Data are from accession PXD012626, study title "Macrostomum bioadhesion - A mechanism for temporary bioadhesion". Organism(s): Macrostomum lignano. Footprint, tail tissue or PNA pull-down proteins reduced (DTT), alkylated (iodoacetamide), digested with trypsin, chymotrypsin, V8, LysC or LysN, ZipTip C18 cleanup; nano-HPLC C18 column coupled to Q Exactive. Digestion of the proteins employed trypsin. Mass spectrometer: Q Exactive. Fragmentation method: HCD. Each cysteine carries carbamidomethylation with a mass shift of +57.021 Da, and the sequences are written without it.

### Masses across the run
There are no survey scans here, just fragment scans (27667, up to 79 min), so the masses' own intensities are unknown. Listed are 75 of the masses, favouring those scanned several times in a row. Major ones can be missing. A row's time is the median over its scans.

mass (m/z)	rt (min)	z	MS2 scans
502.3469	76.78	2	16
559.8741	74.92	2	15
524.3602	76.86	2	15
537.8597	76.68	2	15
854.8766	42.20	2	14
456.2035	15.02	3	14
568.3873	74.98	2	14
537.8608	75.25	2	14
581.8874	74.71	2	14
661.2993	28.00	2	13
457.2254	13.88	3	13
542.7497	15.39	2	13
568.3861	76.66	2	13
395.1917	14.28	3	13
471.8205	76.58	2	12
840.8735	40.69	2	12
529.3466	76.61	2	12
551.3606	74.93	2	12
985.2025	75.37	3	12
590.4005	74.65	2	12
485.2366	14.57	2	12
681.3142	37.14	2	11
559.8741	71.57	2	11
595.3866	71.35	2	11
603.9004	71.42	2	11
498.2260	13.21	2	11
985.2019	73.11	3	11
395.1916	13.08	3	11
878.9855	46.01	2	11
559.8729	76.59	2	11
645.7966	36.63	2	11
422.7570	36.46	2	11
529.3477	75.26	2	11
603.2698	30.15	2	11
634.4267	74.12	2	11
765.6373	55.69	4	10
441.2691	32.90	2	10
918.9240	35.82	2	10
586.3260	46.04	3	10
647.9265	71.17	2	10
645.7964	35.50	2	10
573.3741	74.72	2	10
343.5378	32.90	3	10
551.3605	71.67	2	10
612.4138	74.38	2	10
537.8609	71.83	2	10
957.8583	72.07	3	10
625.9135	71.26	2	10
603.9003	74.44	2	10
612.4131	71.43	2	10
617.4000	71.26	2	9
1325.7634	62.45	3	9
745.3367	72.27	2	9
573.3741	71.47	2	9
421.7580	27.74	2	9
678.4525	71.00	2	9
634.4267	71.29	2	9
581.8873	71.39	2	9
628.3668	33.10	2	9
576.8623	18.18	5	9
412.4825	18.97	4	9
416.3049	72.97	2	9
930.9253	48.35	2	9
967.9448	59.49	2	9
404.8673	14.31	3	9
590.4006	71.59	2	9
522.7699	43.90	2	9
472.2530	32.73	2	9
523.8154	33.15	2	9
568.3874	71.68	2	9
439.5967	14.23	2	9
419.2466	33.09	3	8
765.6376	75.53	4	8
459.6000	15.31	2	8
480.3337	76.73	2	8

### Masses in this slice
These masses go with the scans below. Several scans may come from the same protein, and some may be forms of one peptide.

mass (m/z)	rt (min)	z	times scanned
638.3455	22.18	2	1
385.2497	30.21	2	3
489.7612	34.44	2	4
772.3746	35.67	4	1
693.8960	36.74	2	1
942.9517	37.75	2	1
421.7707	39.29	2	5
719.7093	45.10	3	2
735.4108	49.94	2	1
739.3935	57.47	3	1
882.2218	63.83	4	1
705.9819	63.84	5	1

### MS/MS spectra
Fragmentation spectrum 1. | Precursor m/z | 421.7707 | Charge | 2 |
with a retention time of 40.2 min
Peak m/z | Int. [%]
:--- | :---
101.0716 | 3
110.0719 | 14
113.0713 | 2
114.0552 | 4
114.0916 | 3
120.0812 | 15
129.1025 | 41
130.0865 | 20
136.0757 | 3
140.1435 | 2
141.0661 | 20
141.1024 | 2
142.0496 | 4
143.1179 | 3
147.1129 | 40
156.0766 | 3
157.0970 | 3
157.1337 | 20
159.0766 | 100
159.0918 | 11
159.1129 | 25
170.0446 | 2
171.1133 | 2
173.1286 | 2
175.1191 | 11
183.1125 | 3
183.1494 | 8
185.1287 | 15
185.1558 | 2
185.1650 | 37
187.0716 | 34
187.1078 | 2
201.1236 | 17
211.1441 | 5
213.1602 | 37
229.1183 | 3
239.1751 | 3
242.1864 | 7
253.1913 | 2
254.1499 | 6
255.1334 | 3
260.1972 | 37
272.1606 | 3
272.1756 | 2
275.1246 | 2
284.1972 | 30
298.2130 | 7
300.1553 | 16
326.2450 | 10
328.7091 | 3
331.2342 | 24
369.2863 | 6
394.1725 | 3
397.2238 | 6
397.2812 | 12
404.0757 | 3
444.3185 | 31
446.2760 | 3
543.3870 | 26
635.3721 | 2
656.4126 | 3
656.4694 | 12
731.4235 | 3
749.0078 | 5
Matched peaks: 147.1129 y1, 260.1972 y2, 331.2342 y3, 444.3185 y4, 543.3870 y5, 656.4694 y6, 187.0716 b2, 300.1553 b3, 129.1025 y1-H2O, 130.0865 y1-NH3, 242.1864 y2-H2O, 159.0766 a2, 272.1606 a3, 157.1337 AL-CO internal, 185.1287 AL internal, 185.1650 LV-CO internal, 213.1602 LV internal, 284.1972 ALV internal, 298.2130 LAL internal, 326.2450 LVL internal, 397.2812 ALVL internal
Leading candidate: DALVLALK (0.99)
From: Proteasome subunit alpha type (A0A1I8I2Y8)

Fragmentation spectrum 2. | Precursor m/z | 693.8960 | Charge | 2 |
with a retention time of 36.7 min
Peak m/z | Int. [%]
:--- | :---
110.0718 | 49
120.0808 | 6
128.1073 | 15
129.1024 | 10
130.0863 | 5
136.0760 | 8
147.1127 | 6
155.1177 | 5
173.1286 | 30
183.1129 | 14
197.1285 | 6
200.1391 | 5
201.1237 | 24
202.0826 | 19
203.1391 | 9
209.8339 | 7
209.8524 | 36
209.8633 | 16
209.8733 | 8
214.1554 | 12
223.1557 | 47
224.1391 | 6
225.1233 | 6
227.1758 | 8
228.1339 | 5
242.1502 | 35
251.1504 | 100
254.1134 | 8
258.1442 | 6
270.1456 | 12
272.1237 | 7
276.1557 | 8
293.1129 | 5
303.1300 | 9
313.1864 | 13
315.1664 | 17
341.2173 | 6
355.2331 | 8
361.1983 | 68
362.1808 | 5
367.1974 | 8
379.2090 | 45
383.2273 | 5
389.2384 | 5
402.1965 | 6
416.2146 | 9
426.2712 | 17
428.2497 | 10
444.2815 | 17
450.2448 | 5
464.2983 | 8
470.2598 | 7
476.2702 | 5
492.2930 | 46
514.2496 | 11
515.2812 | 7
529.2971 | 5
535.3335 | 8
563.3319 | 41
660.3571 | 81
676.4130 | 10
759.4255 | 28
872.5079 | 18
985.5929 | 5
Matched peaks: 147.1127 y1, 276.1557 y2, 389.2384 y3, 476.2702 y4, 660.3571 y6, 759.4255 y7, 872.5079 y8, 985.5929 y9, 201.1237 b2, 402.1965 b4, 515.2812 b5, 129.1024 y1-H2O, 130.0863 y1-NH3, 258.1442 y2-H2O, 428.2497 y8-NH3++, 183.1129 b2-H2O, 270.1456 b3-H2O, 173.1286 a2, 254.1134 PSS-H2O internal, 272.1237 PSS internal, 303.1300 TSN internal, 315.1664 SNL internal, 341.2173 NLL internal, 416.2146 TSNL internal, 514.2496 PSSIE internal
Leading candidate: VTSNLLVPSSIEK (0.99)
From: Proteasome subunit alpha type (A0A1I8I2Y8)

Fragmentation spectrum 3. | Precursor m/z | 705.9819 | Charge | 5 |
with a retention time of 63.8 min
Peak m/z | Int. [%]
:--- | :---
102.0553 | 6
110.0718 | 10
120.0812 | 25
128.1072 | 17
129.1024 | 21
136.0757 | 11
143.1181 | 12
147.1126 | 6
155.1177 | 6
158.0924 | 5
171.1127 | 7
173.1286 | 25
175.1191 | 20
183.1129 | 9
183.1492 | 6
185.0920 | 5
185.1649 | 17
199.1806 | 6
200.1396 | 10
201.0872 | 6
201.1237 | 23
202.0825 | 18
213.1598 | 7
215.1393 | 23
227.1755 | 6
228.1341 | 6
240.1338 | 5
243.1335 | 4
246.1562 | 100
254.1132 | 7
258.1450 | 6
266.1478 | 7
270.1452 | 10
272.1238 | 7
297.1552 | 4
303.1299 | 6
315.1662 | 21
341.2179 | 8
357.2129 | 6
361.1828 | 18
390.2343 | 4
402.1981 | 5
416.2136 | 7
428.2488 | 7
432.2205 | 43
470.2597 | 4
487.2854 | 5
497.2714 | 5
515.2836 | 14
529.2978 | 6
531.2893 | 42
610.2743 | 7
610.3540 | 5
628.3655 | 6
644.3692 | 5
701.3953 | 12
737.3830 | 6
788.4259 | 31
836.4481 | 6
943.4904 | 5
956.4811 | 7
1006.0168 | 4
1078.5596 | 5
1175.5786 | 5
Matched peaks: 175.1191 y1, 246.1562 y2, 361.1828 y3, 432.2205 y4, 531.2893 y5, 266.1478 y5++, 644.3692 y6, 701.3953 y7, 788.4259 y8, 1175.5786 y12, 201.1237 b2, 402.1981 b4, 515.2836 b5, 628.3655 b6, 158.0924 y1-NH3, 183.1129 b2-H2O, 270.1452 b3-H2O, 497.2714 b5-H2O, 610.3540 b6-H2O, 173.1286 a2, 487.2854 a5, 143.1181 IG-CO internal, 171.1127 IG internal, 185.0920 PS internal, 185.1649 LV-CO internal, 199.1806 LL-CO internal, 200.1396 NL-CO internal, 202.0825 SN internal, 213.1598 LV internal, 215.1393 IE-CO internal, 227.1755 LL internal, 228.1341 NL internal, 240.1338 EK-H2O internal, 243.1335 IE internal, 254.1132 PSS-H2O internal, 258.1450 EK internal, 272.1238 PSS internal, 297.1552 SNL-H2O internal, 303.1299 TSN internal, 315.1662 SNL internal, 341.2179 NLL internal, 357.2129 VSGL internal, 416.2136 TSNL internal, 428.2488 SNLL internal, 102.0553 immonium E, 110.0718 immonium H, 120.0812 immonium F
Leading candidate: VTSNLLVPSSIEKIFEVDKHIGCAVSGLVADAR via the M+1 peak (0.90)
From: Proteasome subunit alpha type (A0A1I8I2Y8)

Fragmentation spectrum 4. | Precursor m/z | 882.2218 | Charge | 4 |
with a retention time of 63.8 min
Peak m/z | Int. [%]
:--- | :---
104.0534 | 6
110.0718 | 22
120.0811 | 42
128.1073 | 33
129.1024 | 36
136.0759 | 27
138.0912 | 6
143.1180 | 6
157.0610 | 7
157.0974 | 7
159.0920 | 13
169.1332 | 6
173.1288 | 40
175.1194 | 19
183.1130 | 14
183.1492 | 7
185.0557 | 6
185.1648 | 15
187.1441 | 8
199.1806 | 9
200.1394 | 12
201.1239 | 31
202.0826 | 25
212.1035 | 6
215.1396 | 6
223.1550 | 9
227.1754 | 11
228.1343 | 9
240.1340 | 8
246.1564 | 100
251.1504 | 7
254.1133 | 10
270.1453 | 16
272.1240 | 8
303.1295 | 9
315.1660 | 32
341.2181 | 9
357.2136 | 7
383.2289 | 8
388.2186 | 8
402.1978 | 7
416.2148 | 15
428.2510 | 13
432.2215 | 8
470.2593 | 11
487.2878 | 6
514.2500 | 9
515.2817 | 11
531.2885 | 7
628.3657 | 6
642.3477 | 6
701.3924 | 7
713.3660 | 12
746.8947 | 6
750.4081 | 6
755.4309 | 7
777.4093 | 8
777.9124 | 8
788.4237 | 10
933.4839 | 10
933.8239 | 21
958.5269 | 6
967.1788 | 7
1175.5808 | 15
Matched peaks: 175.1194 y1, 246.1564 y2, 432.2215 y4, 531.2885 y5, 701.3924 y7, 788.4237 y8, 958.5269 y10, 1175.5808 y12, 713.3660 y14++, 777.4093 y15++, 933.4839 y26+++, 201.1239 b2, 402.1978 b4, 515.2817 b5, 628.3657 b6, 183.1130 b2-H2O, 270.1453 b3-H2O, 173.1288 a2, 487.2878 a5, 199.1806 LL-CO internal, 200.1394 NL-CO internal, 202.0826 SN internal, 223.1550 HI-CO internal, 227.1754 LL internal, 228.1343 NL internal, 251.1504 HI internal, 254.1133 PSS-H2O internal, 272.1240 PSS internal, 303.1295 TSN internal, 315.1660 SNL internal, 341.2181 NLL internal, 357.2136 VSGL internal, 416.2148 TSNL internal, 428.2510 SNLL internal, 514.2500 PSSIE internal, 642.3477 PSSIEK internal, 110.0718 immonium H, 120.0811 immonium F, 777.9124 y15++ 13C, 933.8239 y26+++ 13C
Leading candidate: VTSNLLVPSSIEKIFEVDKHIGCAVSGLVADAR via the M+1 peak (0.90)
From: Proteasome subunit alpha type (A0A1I8I2Y8)

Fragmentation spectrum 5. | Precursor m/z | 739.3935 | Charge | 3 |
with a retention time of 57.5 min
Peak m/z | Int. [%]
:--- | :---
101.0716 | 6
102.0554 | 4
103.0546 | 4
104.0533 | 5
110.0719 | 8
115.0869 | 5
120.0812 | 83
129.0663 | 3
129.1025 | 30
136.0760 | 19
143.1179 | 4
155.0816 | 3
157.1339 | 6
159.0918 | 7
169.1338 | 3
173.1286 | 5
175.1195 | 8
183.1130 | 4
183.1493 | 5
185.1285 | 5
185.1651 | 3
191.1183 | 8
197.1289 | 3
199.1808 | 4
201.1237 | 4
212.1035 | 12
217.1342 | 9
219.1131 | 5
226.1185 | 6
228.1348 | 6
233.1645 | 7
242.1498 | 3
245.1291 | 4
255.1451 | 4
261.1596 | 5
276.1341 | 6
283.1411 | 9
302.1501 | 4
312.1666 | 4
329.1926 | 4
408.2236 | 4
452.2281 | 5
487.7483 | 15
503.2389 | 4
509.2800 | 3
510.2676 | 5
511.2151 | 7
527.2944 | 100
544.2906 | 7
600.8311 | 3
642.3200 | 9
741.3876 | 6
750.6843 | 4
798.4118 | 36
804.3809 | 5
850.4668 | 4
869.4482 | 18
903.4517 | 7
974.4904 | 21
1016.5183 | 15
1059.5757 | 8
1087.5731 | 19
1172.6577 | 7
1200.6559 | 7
Matched peaks: 175.1195 y1, 329.1926 y3, 527.2944 y5, 642.3200 y6, 741.3876 y7, 798.4118 y8, 869.4482 y9, 1016.5183 y10, 129.0663 b2, 503.2389 b5, 804.3809 b8, 903.4517 b9, 452.2281 b9++, 974.4904 b10, 487.7483 b10++, 1087.5731 b11, 544.2906 b11++, 1200.6559 b12, 600.8311 b12++, 255.1451 y2-NH3, 312.1666 y3-NH3, 509.2800 y5-H2O, 510.2676 y5-NH3, 101.0716 a2, 1059.5757 a11, 1172.6577 a12, 155.0816 GP internal, 157.1339 AL-CO internal, 185.1285 AL internal, 191.1183 FA-CO internal, 217.1342 PF-CO internal, 219.1131 FA internal, 228.1348 GVA internal, 233.1645 LF-CO internal, 245.1291 PF internal, 261.1596 LF internal, 276.1341 FAG internal, 302.1501 PFG internal, 104.0533 immonium M, 120.0812 immonium F
Leading candidate: GAMSRPFGVALLFAGVDPTGPR (0.99)
From: Proteasome subunit alpha type (A0A1I8I2Y8)

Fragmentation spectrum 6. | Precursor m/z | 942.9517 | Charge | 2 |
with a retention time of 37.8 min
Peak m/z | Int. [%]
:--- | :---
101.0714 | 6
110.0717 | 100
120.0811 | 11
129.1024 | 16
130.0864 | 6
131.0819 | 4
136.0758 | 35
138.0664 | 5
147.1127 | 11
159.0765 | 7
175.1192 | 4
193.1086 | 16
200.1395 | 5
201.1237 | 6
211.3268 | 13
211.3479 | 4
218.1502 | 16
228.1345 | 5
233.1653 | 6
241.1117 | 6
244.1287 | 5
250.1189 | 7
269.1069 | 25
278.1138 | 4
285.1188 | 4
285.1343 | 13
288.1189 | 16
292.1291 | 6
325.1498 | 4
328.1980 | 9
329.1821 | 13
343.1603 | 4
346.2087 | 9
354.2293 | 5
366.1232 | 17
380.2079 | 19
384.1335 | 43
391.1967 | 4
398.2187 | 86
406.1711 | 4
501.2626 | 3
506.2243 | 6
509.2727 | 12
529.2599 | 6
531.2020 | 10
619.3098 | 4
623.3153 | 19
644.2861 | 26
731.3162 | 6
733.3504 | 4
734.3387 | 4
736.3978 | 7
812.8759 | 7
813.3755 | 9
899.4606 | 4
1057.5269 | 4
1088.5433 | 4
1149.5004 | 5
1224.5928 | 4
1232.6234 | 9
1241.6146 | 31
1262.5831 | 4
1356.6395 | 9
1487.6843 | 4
Matched peaks: 147.1127 y1, 218.1502 y2, 346.2087 y3, 509.2727 y4, 623.3153 y5, 736.3978 y6, 899.4606 y7, 1057.5269 y9, 1241.6146 y11, 1356.6395 y12, 1487.6843 y13, 812.8759 y14++, 398.2187 b3, 529.2599 b4, 644.2861 b5, 1149.5004 b10, 1262.5831 b11, 129.1024 y1-H2O, 130.0864 y1-NH3, 200.1395 y2-H2O, 201.1237 y2-NH3, 328.1980 y3-H2O, 329.1821 y3-NH3, 1224.5928 y11-NH3, 380.2079 b3-H2O, 233.1653 a2, 501.2626 a4, 131.0819 GT-CO internal, 159.0765 GT internal, 228.1345 IN internal, 241.1117 HM-CO internal, 250.1189 NY-CO internal, 269.1069 HM internal, 278.1138 NY internal, 285.1343 FH internal, 292.1291 YQ internal, 343.1603 PSGT internal, 384.1335 HMD internal, 391.1967 YIN internal, 406.1711 NYQ internal, 506.2243 PSGTY internal, 531.2020 FHMD internal, 619.3098 PSGTYI internal, 101.0714 immonium Q, 110.0717 immonium H, 120.0811 immonium F, 136.0758 immonium Y, 813.3755 y14++ 13C
Leading candidate: LFHMDPSGTYINYQAK (0.99)
From: Proteasome subunit alpha type (A0A1I8I2Y8)

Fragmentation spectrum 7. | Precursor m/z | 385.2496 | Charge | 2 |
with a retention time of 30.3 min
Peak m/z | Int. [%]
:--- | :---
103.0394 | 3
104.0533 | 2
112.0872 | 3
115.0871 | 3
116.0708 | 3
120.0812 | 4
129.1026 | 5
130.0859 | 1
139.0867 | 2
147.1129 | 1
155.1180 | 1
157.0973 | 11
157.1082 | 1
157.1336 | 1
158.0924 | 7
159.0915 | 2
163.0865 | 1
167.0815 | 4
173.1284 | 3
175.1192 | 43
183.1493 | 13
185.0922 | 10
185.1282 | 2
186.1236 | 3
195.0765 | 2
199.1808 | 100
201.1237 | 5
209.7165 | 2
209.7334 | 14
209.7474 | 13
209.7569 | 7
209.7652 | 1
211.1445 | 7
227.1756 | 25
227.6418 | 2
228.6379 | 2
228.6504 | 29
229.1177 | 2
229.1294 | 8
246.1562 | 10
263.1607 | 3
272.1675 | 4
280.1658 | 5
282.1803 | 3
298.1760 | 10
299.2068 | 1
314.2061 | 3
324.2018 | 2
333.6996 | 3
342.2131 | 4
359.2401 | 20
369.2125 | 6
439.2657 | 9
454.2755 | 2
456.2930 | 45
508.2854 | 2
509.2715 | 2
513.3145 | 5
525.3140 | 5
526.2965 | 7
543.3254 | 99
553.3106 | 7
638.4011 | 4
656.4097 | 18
Matched peaks: 175.1192 y1, 456.2930 y4, 228.6504 y4++, 543.3254 y5, 656.4097 y6, 227.1756 b2, 314.2061 b3, 157.1082 y1-H2O, 158.0924 y1-NH3, 439.2657 y4-NH3, 525.3140 y5-H2O, 526.2965 y5-NH3, 263.1607 y5-H2O++, 638.4011 y6-H2O, 199.1808 a2, 157.1336 IA-CO internal, 173.1284 LS-CO internal, 185.1282 IA internal, 201.1237 LS internal, 282.1803 IAP internal, 369.2125 SIAP internal, 112.0872 immonium R-NH3
Leading candidate: ILSIAPR (0.35); LLSLAPR (0.35); something unlisted (0.30)
From: Uncharacterized protein (BOX15_Mlig002578g1, A0A267G6K8), if the peptide is right

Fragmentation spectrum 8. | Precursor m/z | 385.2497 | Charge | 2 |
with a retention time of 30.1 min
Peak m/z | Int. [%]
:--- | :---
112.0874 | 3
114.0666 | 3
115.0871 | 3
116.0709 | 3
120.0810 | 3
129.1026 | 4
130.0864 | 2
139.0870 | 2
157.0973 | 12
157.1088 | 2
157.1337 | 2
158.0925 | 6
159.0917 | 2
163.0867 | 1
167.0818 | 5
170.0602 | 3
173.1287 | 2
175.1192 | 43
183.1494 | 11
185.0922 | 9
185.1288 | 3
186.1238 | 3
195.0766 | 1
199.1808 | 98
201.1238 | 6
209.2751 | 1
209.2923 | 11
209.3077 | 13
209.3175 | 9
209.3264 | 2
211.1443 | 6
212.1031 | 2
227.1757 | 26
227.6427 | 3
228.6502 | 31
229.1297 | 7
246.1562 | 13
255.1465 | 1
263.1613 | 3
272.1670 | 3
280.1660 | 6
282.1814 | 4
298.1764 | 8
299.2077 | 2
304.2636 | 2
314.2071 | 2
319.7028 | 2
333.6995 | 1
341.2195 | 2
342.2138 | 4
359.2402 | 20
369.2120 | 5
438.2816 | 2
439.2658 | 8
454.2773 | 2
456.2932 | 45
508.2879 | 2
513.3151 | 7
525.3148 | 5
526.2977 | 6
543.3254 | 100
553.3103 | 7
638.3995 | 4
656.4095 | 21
Matched peaks: 175.1192 y1, 456.2932 y4, 228.6502 y4++, 543.3254 y5, 656.4095 y6, 227.1757 b2, 314.2071 b3, 157.1088 y1-H2O, 158.0925 y1-NH3, 255.1465 y2-NH3, 438.2816 y4-H2O, 439.2658 y4-NH3, 525.3148 y5-H2O, 526.2977 y5-NH3, 263.1613 y5-H2O++, 638.3995 y6-H2O, 319.7028 y6-H2O++, 199.1808 a2, 157.1337 IA-CO internal, 173.1287 LS-CO internal, 185.1288 IA internal, 201.1238 LS internal, 282.1814 IAP internal, 369.2120 SIAP internal, 112.0874 immonium R-NH3
Leading candidate: ILSIAPR (0.40); LLSLAPR (0.40); something unlisted (0.20)
From: Uncharacterized protein (BOX15_Mlig002578g1, A0A267G6K8), if the peptide is right

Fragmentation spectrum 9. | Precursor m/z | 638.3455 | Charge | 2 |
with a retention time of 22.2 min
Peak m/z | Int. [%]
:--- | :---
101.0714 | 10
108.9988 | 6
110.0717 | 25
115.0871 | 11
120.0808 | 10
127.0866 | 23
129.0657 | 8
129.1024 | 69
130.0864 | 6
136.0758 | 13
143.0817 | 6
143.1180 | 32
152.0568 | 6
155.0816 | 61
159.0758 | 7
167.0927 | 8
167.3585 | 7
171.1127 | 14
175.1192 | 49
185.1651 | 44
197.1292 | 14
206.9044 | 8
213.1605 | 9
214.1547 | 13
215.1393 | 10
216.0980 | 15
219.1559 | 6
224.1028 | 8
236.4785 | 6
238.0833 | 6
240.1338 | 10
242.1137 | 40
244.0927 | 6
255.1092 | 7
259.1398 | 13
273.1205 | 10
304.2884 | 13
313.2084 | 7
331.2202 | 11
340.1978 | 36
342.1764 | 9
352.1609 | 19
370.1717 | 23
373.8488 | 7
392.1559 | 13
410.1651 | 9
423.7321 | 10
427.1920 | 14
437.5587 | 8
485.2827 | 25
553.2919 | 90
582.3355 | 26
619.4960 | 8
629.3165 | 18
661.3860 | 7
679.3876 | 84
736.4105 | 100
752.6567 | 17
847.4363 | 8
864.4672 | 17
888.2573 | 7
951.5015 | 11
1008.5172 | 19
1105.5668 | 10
Matched peaks: 175.1192 y1, 485.2827 y4, 582.3355 y5, 679.3876 y6, 340.1978 y6++, 736.4105 y7, 864.4672 y8, 951.5015 y9, 1008.5172 y10, 1105.5668 y11, 553.2919 y11++, 171.1127 b2, 847.4363 y8-NH3, 143.1180 a2, 127.0866 PG-CO internal, 155.0816 PG internal, 197.1292 VP internal, 216.0980 SQ internal, 224.1028 PGS-H2O internal, 242.1137 PGS internal, 255.1092 GSQ-H2O internal, 273.1205 GSQ internal, 370.1717 PGSQ internal, 427.1920 PGSQG internal, 101.0714 immonium Q
Leading candidate: AVPGSQGPPPNVR (0.99)
From: Calponin-homology (CH) domain-containing protein (A0A1I8ITU4)

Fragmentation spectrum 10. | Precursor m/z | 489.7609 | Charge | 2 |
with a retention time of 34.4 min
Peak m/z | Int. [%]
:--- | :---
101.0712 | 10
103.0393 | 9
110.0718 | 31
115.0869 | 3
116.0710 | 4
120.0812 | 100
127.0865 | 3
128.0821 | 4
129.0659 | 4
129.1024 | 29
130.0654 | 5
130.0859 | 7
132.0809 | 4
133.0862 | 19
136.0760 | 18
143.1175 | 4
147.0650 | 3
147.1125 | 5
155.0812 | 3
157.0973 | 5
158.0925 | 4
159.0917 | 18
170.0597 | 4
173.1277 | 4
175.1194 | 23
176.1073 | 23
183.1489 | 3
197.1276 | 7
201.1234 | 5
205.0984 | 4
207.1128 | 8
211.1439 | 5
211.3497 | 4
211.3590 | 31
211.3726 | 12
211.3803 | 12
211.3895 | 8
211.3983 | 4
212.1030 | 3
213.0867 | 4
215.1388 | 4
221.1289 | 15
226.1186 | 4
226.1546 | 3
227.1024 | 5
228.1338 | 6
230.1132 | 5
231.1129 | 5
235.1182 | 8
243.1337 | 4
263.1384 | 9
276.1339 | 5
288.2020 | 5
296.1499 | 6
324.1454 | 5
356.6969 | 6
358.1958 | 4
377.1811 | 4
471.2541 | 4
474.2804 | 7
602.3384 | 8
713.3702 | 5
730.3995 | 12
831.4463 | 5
Matched peaks: 175.1194 y1, 288.2020 y2, 474.2804 y3, 602.3384 y4, 730.3995 y5, 831.4463 y6, 377.1811 b3, 158.0925 y1-NH3, 713.3702 y5-NH3, 231.1129 b2-H2O, 221.1289 a2, 101.0712 immonium Q, 120.0812 immonium F, 159.0917 immonium W
Leading candidate: FTQQWLR (0.99)
From: Tetraspanin (A0A1I8GPG2)

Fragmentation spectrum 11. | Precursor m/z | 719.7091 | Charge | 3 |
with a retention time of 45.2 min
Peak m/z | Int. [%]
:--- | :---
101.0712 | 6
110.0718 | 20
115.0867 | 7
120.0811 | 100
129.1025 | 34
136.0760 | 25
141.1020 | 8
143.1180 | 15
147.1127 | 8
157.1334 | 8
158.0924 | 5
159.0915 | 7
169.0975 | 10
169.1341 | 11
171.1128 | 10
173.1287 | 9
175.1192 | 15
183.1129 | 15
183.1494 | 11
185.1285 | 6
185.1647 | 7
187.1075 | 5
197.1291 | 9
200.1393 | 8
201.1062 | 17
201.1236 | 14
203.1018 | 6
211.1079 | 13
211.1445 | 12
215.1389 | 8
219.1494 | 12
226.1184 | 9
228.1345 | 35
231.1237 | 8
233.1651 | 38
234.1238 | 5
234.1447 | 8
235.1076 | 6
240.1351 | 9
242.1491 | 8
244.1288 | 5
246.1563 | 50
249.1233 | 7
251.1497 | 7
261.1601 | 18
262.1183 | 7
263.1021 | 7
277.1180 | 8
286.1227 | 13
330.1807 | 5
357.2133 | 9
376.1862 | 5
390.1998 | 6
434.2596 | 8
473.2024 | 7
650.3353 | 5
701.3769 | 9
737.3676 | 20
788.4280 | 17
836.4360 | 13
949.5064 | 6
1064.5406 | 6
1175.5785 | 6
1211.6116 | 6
Matched peaks: 175.1192 y1, 246.1563 y2, 788.4280 y8, 1175.5785 y12, 261.1601 b2, 390.1998 b3, 158.0924 y1-NH3, 233.1651 a2, 226.1184 VSG-H2O internal, 244.1288 VSG internal, 357.2133 VSGL internal, 376.1862 FEV internal, 110.0718 immonium H, 120.0811 immonium F
Leading candidate: IFEVDKHIGCAVSGLVADAR (0.90)
From: Proteasome subunit alpha type (A0A1I8I2Y8)
Likely co-fragmented peptide: LNFDLVSTDSLSK, 2+, precursor 719.87. Ions: 147.1127 y1, 228.1345 b2, 234.1447 y2, 434.2596 y4, 650.3353 y6, 737.3676 y7, 836.4360 y8, 1211.6116 y11

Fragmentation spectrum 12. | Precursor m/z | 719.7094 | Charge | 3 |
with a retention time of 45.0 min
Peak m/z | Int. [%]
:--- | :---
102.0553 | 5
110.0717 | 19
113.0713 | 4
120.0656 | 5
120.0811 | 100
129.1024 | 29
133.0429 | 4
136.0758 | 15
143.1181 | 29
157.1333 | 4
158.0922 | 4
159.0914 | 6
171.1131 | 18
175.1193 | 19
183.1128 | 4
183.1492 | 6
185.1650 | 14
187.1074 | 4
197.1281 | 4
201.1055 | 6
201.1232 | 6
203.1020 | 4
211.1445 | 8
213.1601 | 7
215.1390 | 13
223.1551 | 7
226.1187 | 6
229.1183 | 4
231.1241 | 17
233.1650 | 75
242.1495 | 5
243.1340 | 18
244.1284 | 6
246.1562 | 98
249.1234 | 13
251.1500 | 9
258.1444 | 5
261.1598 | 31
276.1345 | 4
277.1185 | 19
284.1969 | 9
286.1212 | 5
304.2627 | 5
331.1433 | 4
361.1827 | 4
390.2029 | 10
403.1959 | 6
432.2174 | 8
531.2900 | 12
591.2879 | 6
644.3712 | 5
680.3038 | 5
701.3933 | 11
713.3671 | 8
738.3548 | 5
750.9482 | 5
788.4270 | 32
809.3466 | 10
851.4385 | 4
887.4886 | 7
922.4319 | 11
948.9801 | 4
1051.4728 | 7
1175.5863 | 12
Same precursor as scan 11 and at about the same time. Recurring here: scan 11's b2, b3, y1, y2, y8 and y12.
Matched peaks: 175.1193 y1, 246.1562 y2, 361.1827 y3, 432.2174 y4, 531.2900 y5, 644.3712 y6, 701.3933 y7, 788.4270 y8, 887.4886 y9, 1175.5863 y12, 713.3671 y14++, 948.9801 y18++, 261.1598 b2, 390.2029 b3, 158.0922 y1-NH3, 851.4385 b7-H2O, 591.2879 b10-H2O++, 233.1650 a2, 143.1181 IG-CO internal, 171.1131 IG internal, 185.1650 LV-CO internal, 187.1074 VS internal, 201.1232 EV-CO internal, 213.1601 LV internal, 223.1551 HI-CO internal, 229.1183 EV internal, 244.1284 DK internal, 249.1234 FE-CO internal, 251.1500 HI internal, 258.1444 AVS internal, 277.1185 FE internal, 284.1969 LVA internal, 331.1433 IGC internal, 102.0553 immonium E, 110.0717 immonium H, 120.0811 immonium F, 133.0429 immonium C(cam)
Leading candidate: IFEVDKHIGCAVSGLVADAR (0.99)
From: Proteasome subunit alpha type (A0A1I8I2Y8)

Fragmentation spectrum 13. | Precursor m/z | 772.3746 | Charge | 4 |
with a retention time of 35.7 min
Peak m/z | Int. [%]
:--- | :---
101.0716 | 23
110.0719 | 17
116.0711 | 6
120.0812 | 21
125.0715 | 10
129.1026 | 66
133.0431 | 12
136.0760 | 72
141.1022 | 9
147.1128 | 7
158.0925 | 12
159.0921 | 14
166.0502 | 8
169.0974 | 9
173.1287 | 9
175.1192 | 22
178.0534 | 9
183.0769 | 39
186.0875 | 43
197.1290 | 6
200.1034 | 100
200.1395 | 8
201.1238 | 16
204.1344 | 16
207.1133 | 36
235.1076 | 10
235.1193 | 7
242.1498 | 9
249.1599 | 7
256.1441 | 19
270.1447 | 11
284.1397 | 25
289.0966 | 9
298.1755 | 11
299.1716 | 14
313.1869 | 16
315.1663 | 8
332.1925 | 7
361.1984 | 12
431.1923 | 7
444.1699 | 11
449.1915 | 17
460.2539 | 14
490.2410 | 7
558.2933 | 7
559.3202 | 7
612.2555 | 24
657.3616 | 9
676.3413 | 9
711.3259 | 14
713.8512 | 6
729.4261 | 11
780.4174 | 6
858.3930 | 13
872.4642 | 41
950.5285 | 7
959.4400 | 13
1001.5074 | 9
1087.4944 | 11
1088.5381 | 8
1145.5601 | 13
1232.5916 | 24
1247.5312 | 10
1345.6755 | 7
Matched peaks: no ion series assigned
Leading candidate: unassigned

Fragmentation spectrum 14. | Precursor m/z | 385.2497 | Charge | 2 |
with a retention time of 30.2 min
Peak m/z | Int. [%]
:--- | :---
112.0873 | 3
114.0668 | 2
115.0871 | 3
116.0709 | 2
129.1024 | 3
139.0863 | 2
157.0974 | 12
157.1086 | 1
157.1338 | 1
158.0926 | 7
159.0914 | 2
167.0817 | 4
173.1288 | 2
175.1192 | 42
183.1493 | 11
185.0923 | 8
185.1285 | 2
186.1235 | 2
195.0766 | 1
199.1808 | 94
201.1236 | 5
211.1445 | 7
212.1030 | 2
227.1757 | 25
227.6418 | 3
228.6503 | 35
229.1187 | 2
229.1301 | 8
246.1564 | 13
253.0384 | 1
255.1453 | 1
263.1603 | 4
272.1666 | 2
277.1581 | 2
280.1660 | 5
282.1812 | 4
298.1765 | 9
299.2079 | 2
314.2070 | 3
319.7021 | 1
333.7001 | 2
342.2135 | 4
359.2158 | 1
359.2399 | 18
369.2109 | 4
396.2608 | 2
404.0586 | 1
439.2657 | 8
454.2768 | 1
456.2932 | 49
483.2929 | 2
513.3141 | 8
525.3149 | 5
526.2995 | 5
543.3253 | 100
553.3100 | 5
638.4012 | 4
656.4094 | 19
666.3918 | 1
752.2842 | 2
Matched peaks: 175.1192 y1, 456.2932 y4, 228.6503 y4++, 543.3253 y5, 656.4094 y6, 227.1757 b2, 314.2070 b3, 157.1086 y1-H2O, 158.0926 y1-NH3, 255.1453 y2-NH3, 439.2657 y4-NH3, 525.3149 y5-H2O, 526.2995 y5-NH3, 263.1603 y5-H2O++, 638.4012 y6-H2O, 319.7021 y6-H2O++, 199.1808 a2, 157.1338 IA-CO internal, 173.1288 LS-CO internal, 185.1285 IA internal, 201.1236 LS internal, 282.1812 IAP internal, 369.2109 SIAP internal, 112.0873 immonium R-NH3
Leading candidate: ILSIAPR (0.40); LLSLAPR (0.40); something unlisted (0.20)
From: Uncharacterized protein (BOX15_Mlig002578g1, A0A267G6K8), if the peptide is right

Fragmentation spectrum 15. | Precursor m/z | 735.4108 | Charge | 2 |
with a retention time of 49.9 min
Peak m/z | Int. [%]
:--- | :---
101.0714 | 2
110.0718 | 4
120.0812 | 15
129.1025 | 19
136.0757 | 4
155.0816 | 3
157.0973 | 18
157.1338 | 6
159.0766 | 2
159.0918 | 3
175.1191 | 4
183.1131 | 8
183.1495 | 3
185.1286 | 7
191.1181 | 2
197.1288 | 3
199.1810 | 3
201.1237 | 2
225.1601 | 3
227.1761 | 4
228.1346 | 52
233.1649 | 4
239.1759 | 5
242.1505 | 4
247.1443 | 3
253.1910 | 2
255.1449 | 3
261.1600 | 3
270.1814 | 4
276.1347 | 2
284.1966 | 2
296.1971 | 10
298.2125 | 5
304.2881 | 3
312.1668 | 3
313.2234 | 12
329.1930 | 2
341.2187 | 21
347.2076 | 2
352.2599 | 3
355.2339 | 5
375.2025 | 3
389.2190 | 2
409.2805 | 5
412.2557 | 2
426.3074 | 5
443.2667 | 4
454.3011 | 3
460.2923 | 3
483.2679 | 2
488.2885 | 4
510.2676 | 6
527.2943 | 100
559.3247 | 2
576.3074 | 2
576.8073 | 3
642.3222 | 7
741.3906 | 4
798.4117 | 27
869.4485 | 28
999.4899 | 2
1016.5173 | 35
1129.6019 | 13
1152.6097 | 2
Compared with scan 5, this peptide measures about 746.35 Da lighter. Shared peaks include that scan's y1, y3, y5, y6, y7, y8, y9 and y10. Moved by the same mass: scan 5's b9 to 157.0973 (b2 here), b10 to 228.1346 (b3 here), b11 to 341.2187 (b4 here), b12 to 454.3011 (b5 here).
Matched peaks: 175.1191 y1, 329.1930 y3, 527.2943 y5, 642.3222 y6, 741.3906 y7, 798.4117 y8, 869.4485 y9, 1016.5173 y10, 1129.6019 y11, 157.0973 b2, 228.1346 b3, 341.2187 b4, 454.3011 b5, 255.1449 y2-NH3, 312.1668 y3-NH3, 510.2676 y5-NH3, 999.4899 y10-NH3, 129.1025 a2, 313.2234 a4, 426.3074 a5, 155.0816 GP internal, 157.1338 AL-CO internal, 159.0766 TG internal, 185.1286 AL internal, 199.1810 LL-CO internal, 227.1761 LL internal, 233.1649 LF-CO internal, 261.1600 LF internal, 276.1347 FAG internal, 284.1966 VAL internal, 298.2125 ALL internal, 375.2025 FAGV internal, 389.2190 LFAG internal, 120.0812 immonium F
Leading candidate: GVALLFAGVDPTGPR (0.99)
From: Proteasome subunit alpha type (A0A1I8I2Y8)

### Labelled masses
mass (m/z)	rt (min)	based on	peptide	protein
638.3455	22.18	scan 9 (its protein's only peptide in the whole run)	AVPGSQGPPPNVR	Calponin-homology (CH) domain-containing protein (A0A1I8ITU4) (rests on one peptide)
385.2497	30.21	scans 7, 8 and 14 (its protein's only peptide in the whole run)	ILSIAPR (only a guess)	Uncharacterized protein (A0A267G6K8), if the peptide is right (rests on one peptide)
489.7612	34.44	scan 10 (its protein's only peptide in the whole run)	FTQQWLR	Tetraspanin (A0A1I8GPG2) (rests on one peptide)
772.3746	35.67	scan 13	unlabelled	-
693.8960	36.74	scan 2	VTSNLLVPSSIEK	Proteasome subunit alpha type (A0A1I8I2Y8)
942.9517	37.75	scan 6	LFHMDPSGTYINYQAK	Proteasome subunit alpha type (A0A1I8I2Y8)
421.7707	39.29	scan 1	DALVLALK	Proteasome subunit alpha type (A0A1I8I2Y8)
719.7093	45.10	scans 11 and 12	IFEVDKHIGCAVSGLVADAR	Proteasome subunit alpha type (A0A1I8I2Y8)
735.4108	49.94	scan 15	GVALLFAGVDPTGPR	Proteasome subunit alpha type (A0A1I8I2Y8)
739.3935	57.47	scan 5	GAMSRPFGVALLFAGVDPTGPR	Proteasome subunit alpha type (A0A1I8I2Y8)
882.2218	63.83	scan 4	VTSNLLVPSSIEKIFEVDKHIGCAVSGLVADAR via the M+1 peak	Proteasome subunit alpha type (A0A1I8I2Y8)
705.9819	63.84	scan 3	VTSNLLVPSSIEKIFEVDKHIGCAVSGLVADAR via the M+1 peak	Proteasome subunit alpha type (A0A1I8I2Y8)

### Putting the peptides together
- Scans 1, 2, 3, 4, 5, 6, 11, 12 and 15: 7 peptides of Proteasome subunit alpha type (A0A1I8I2Y8). These scans cover residues 59-91, 135-172 and 197-204 of its 251 residues.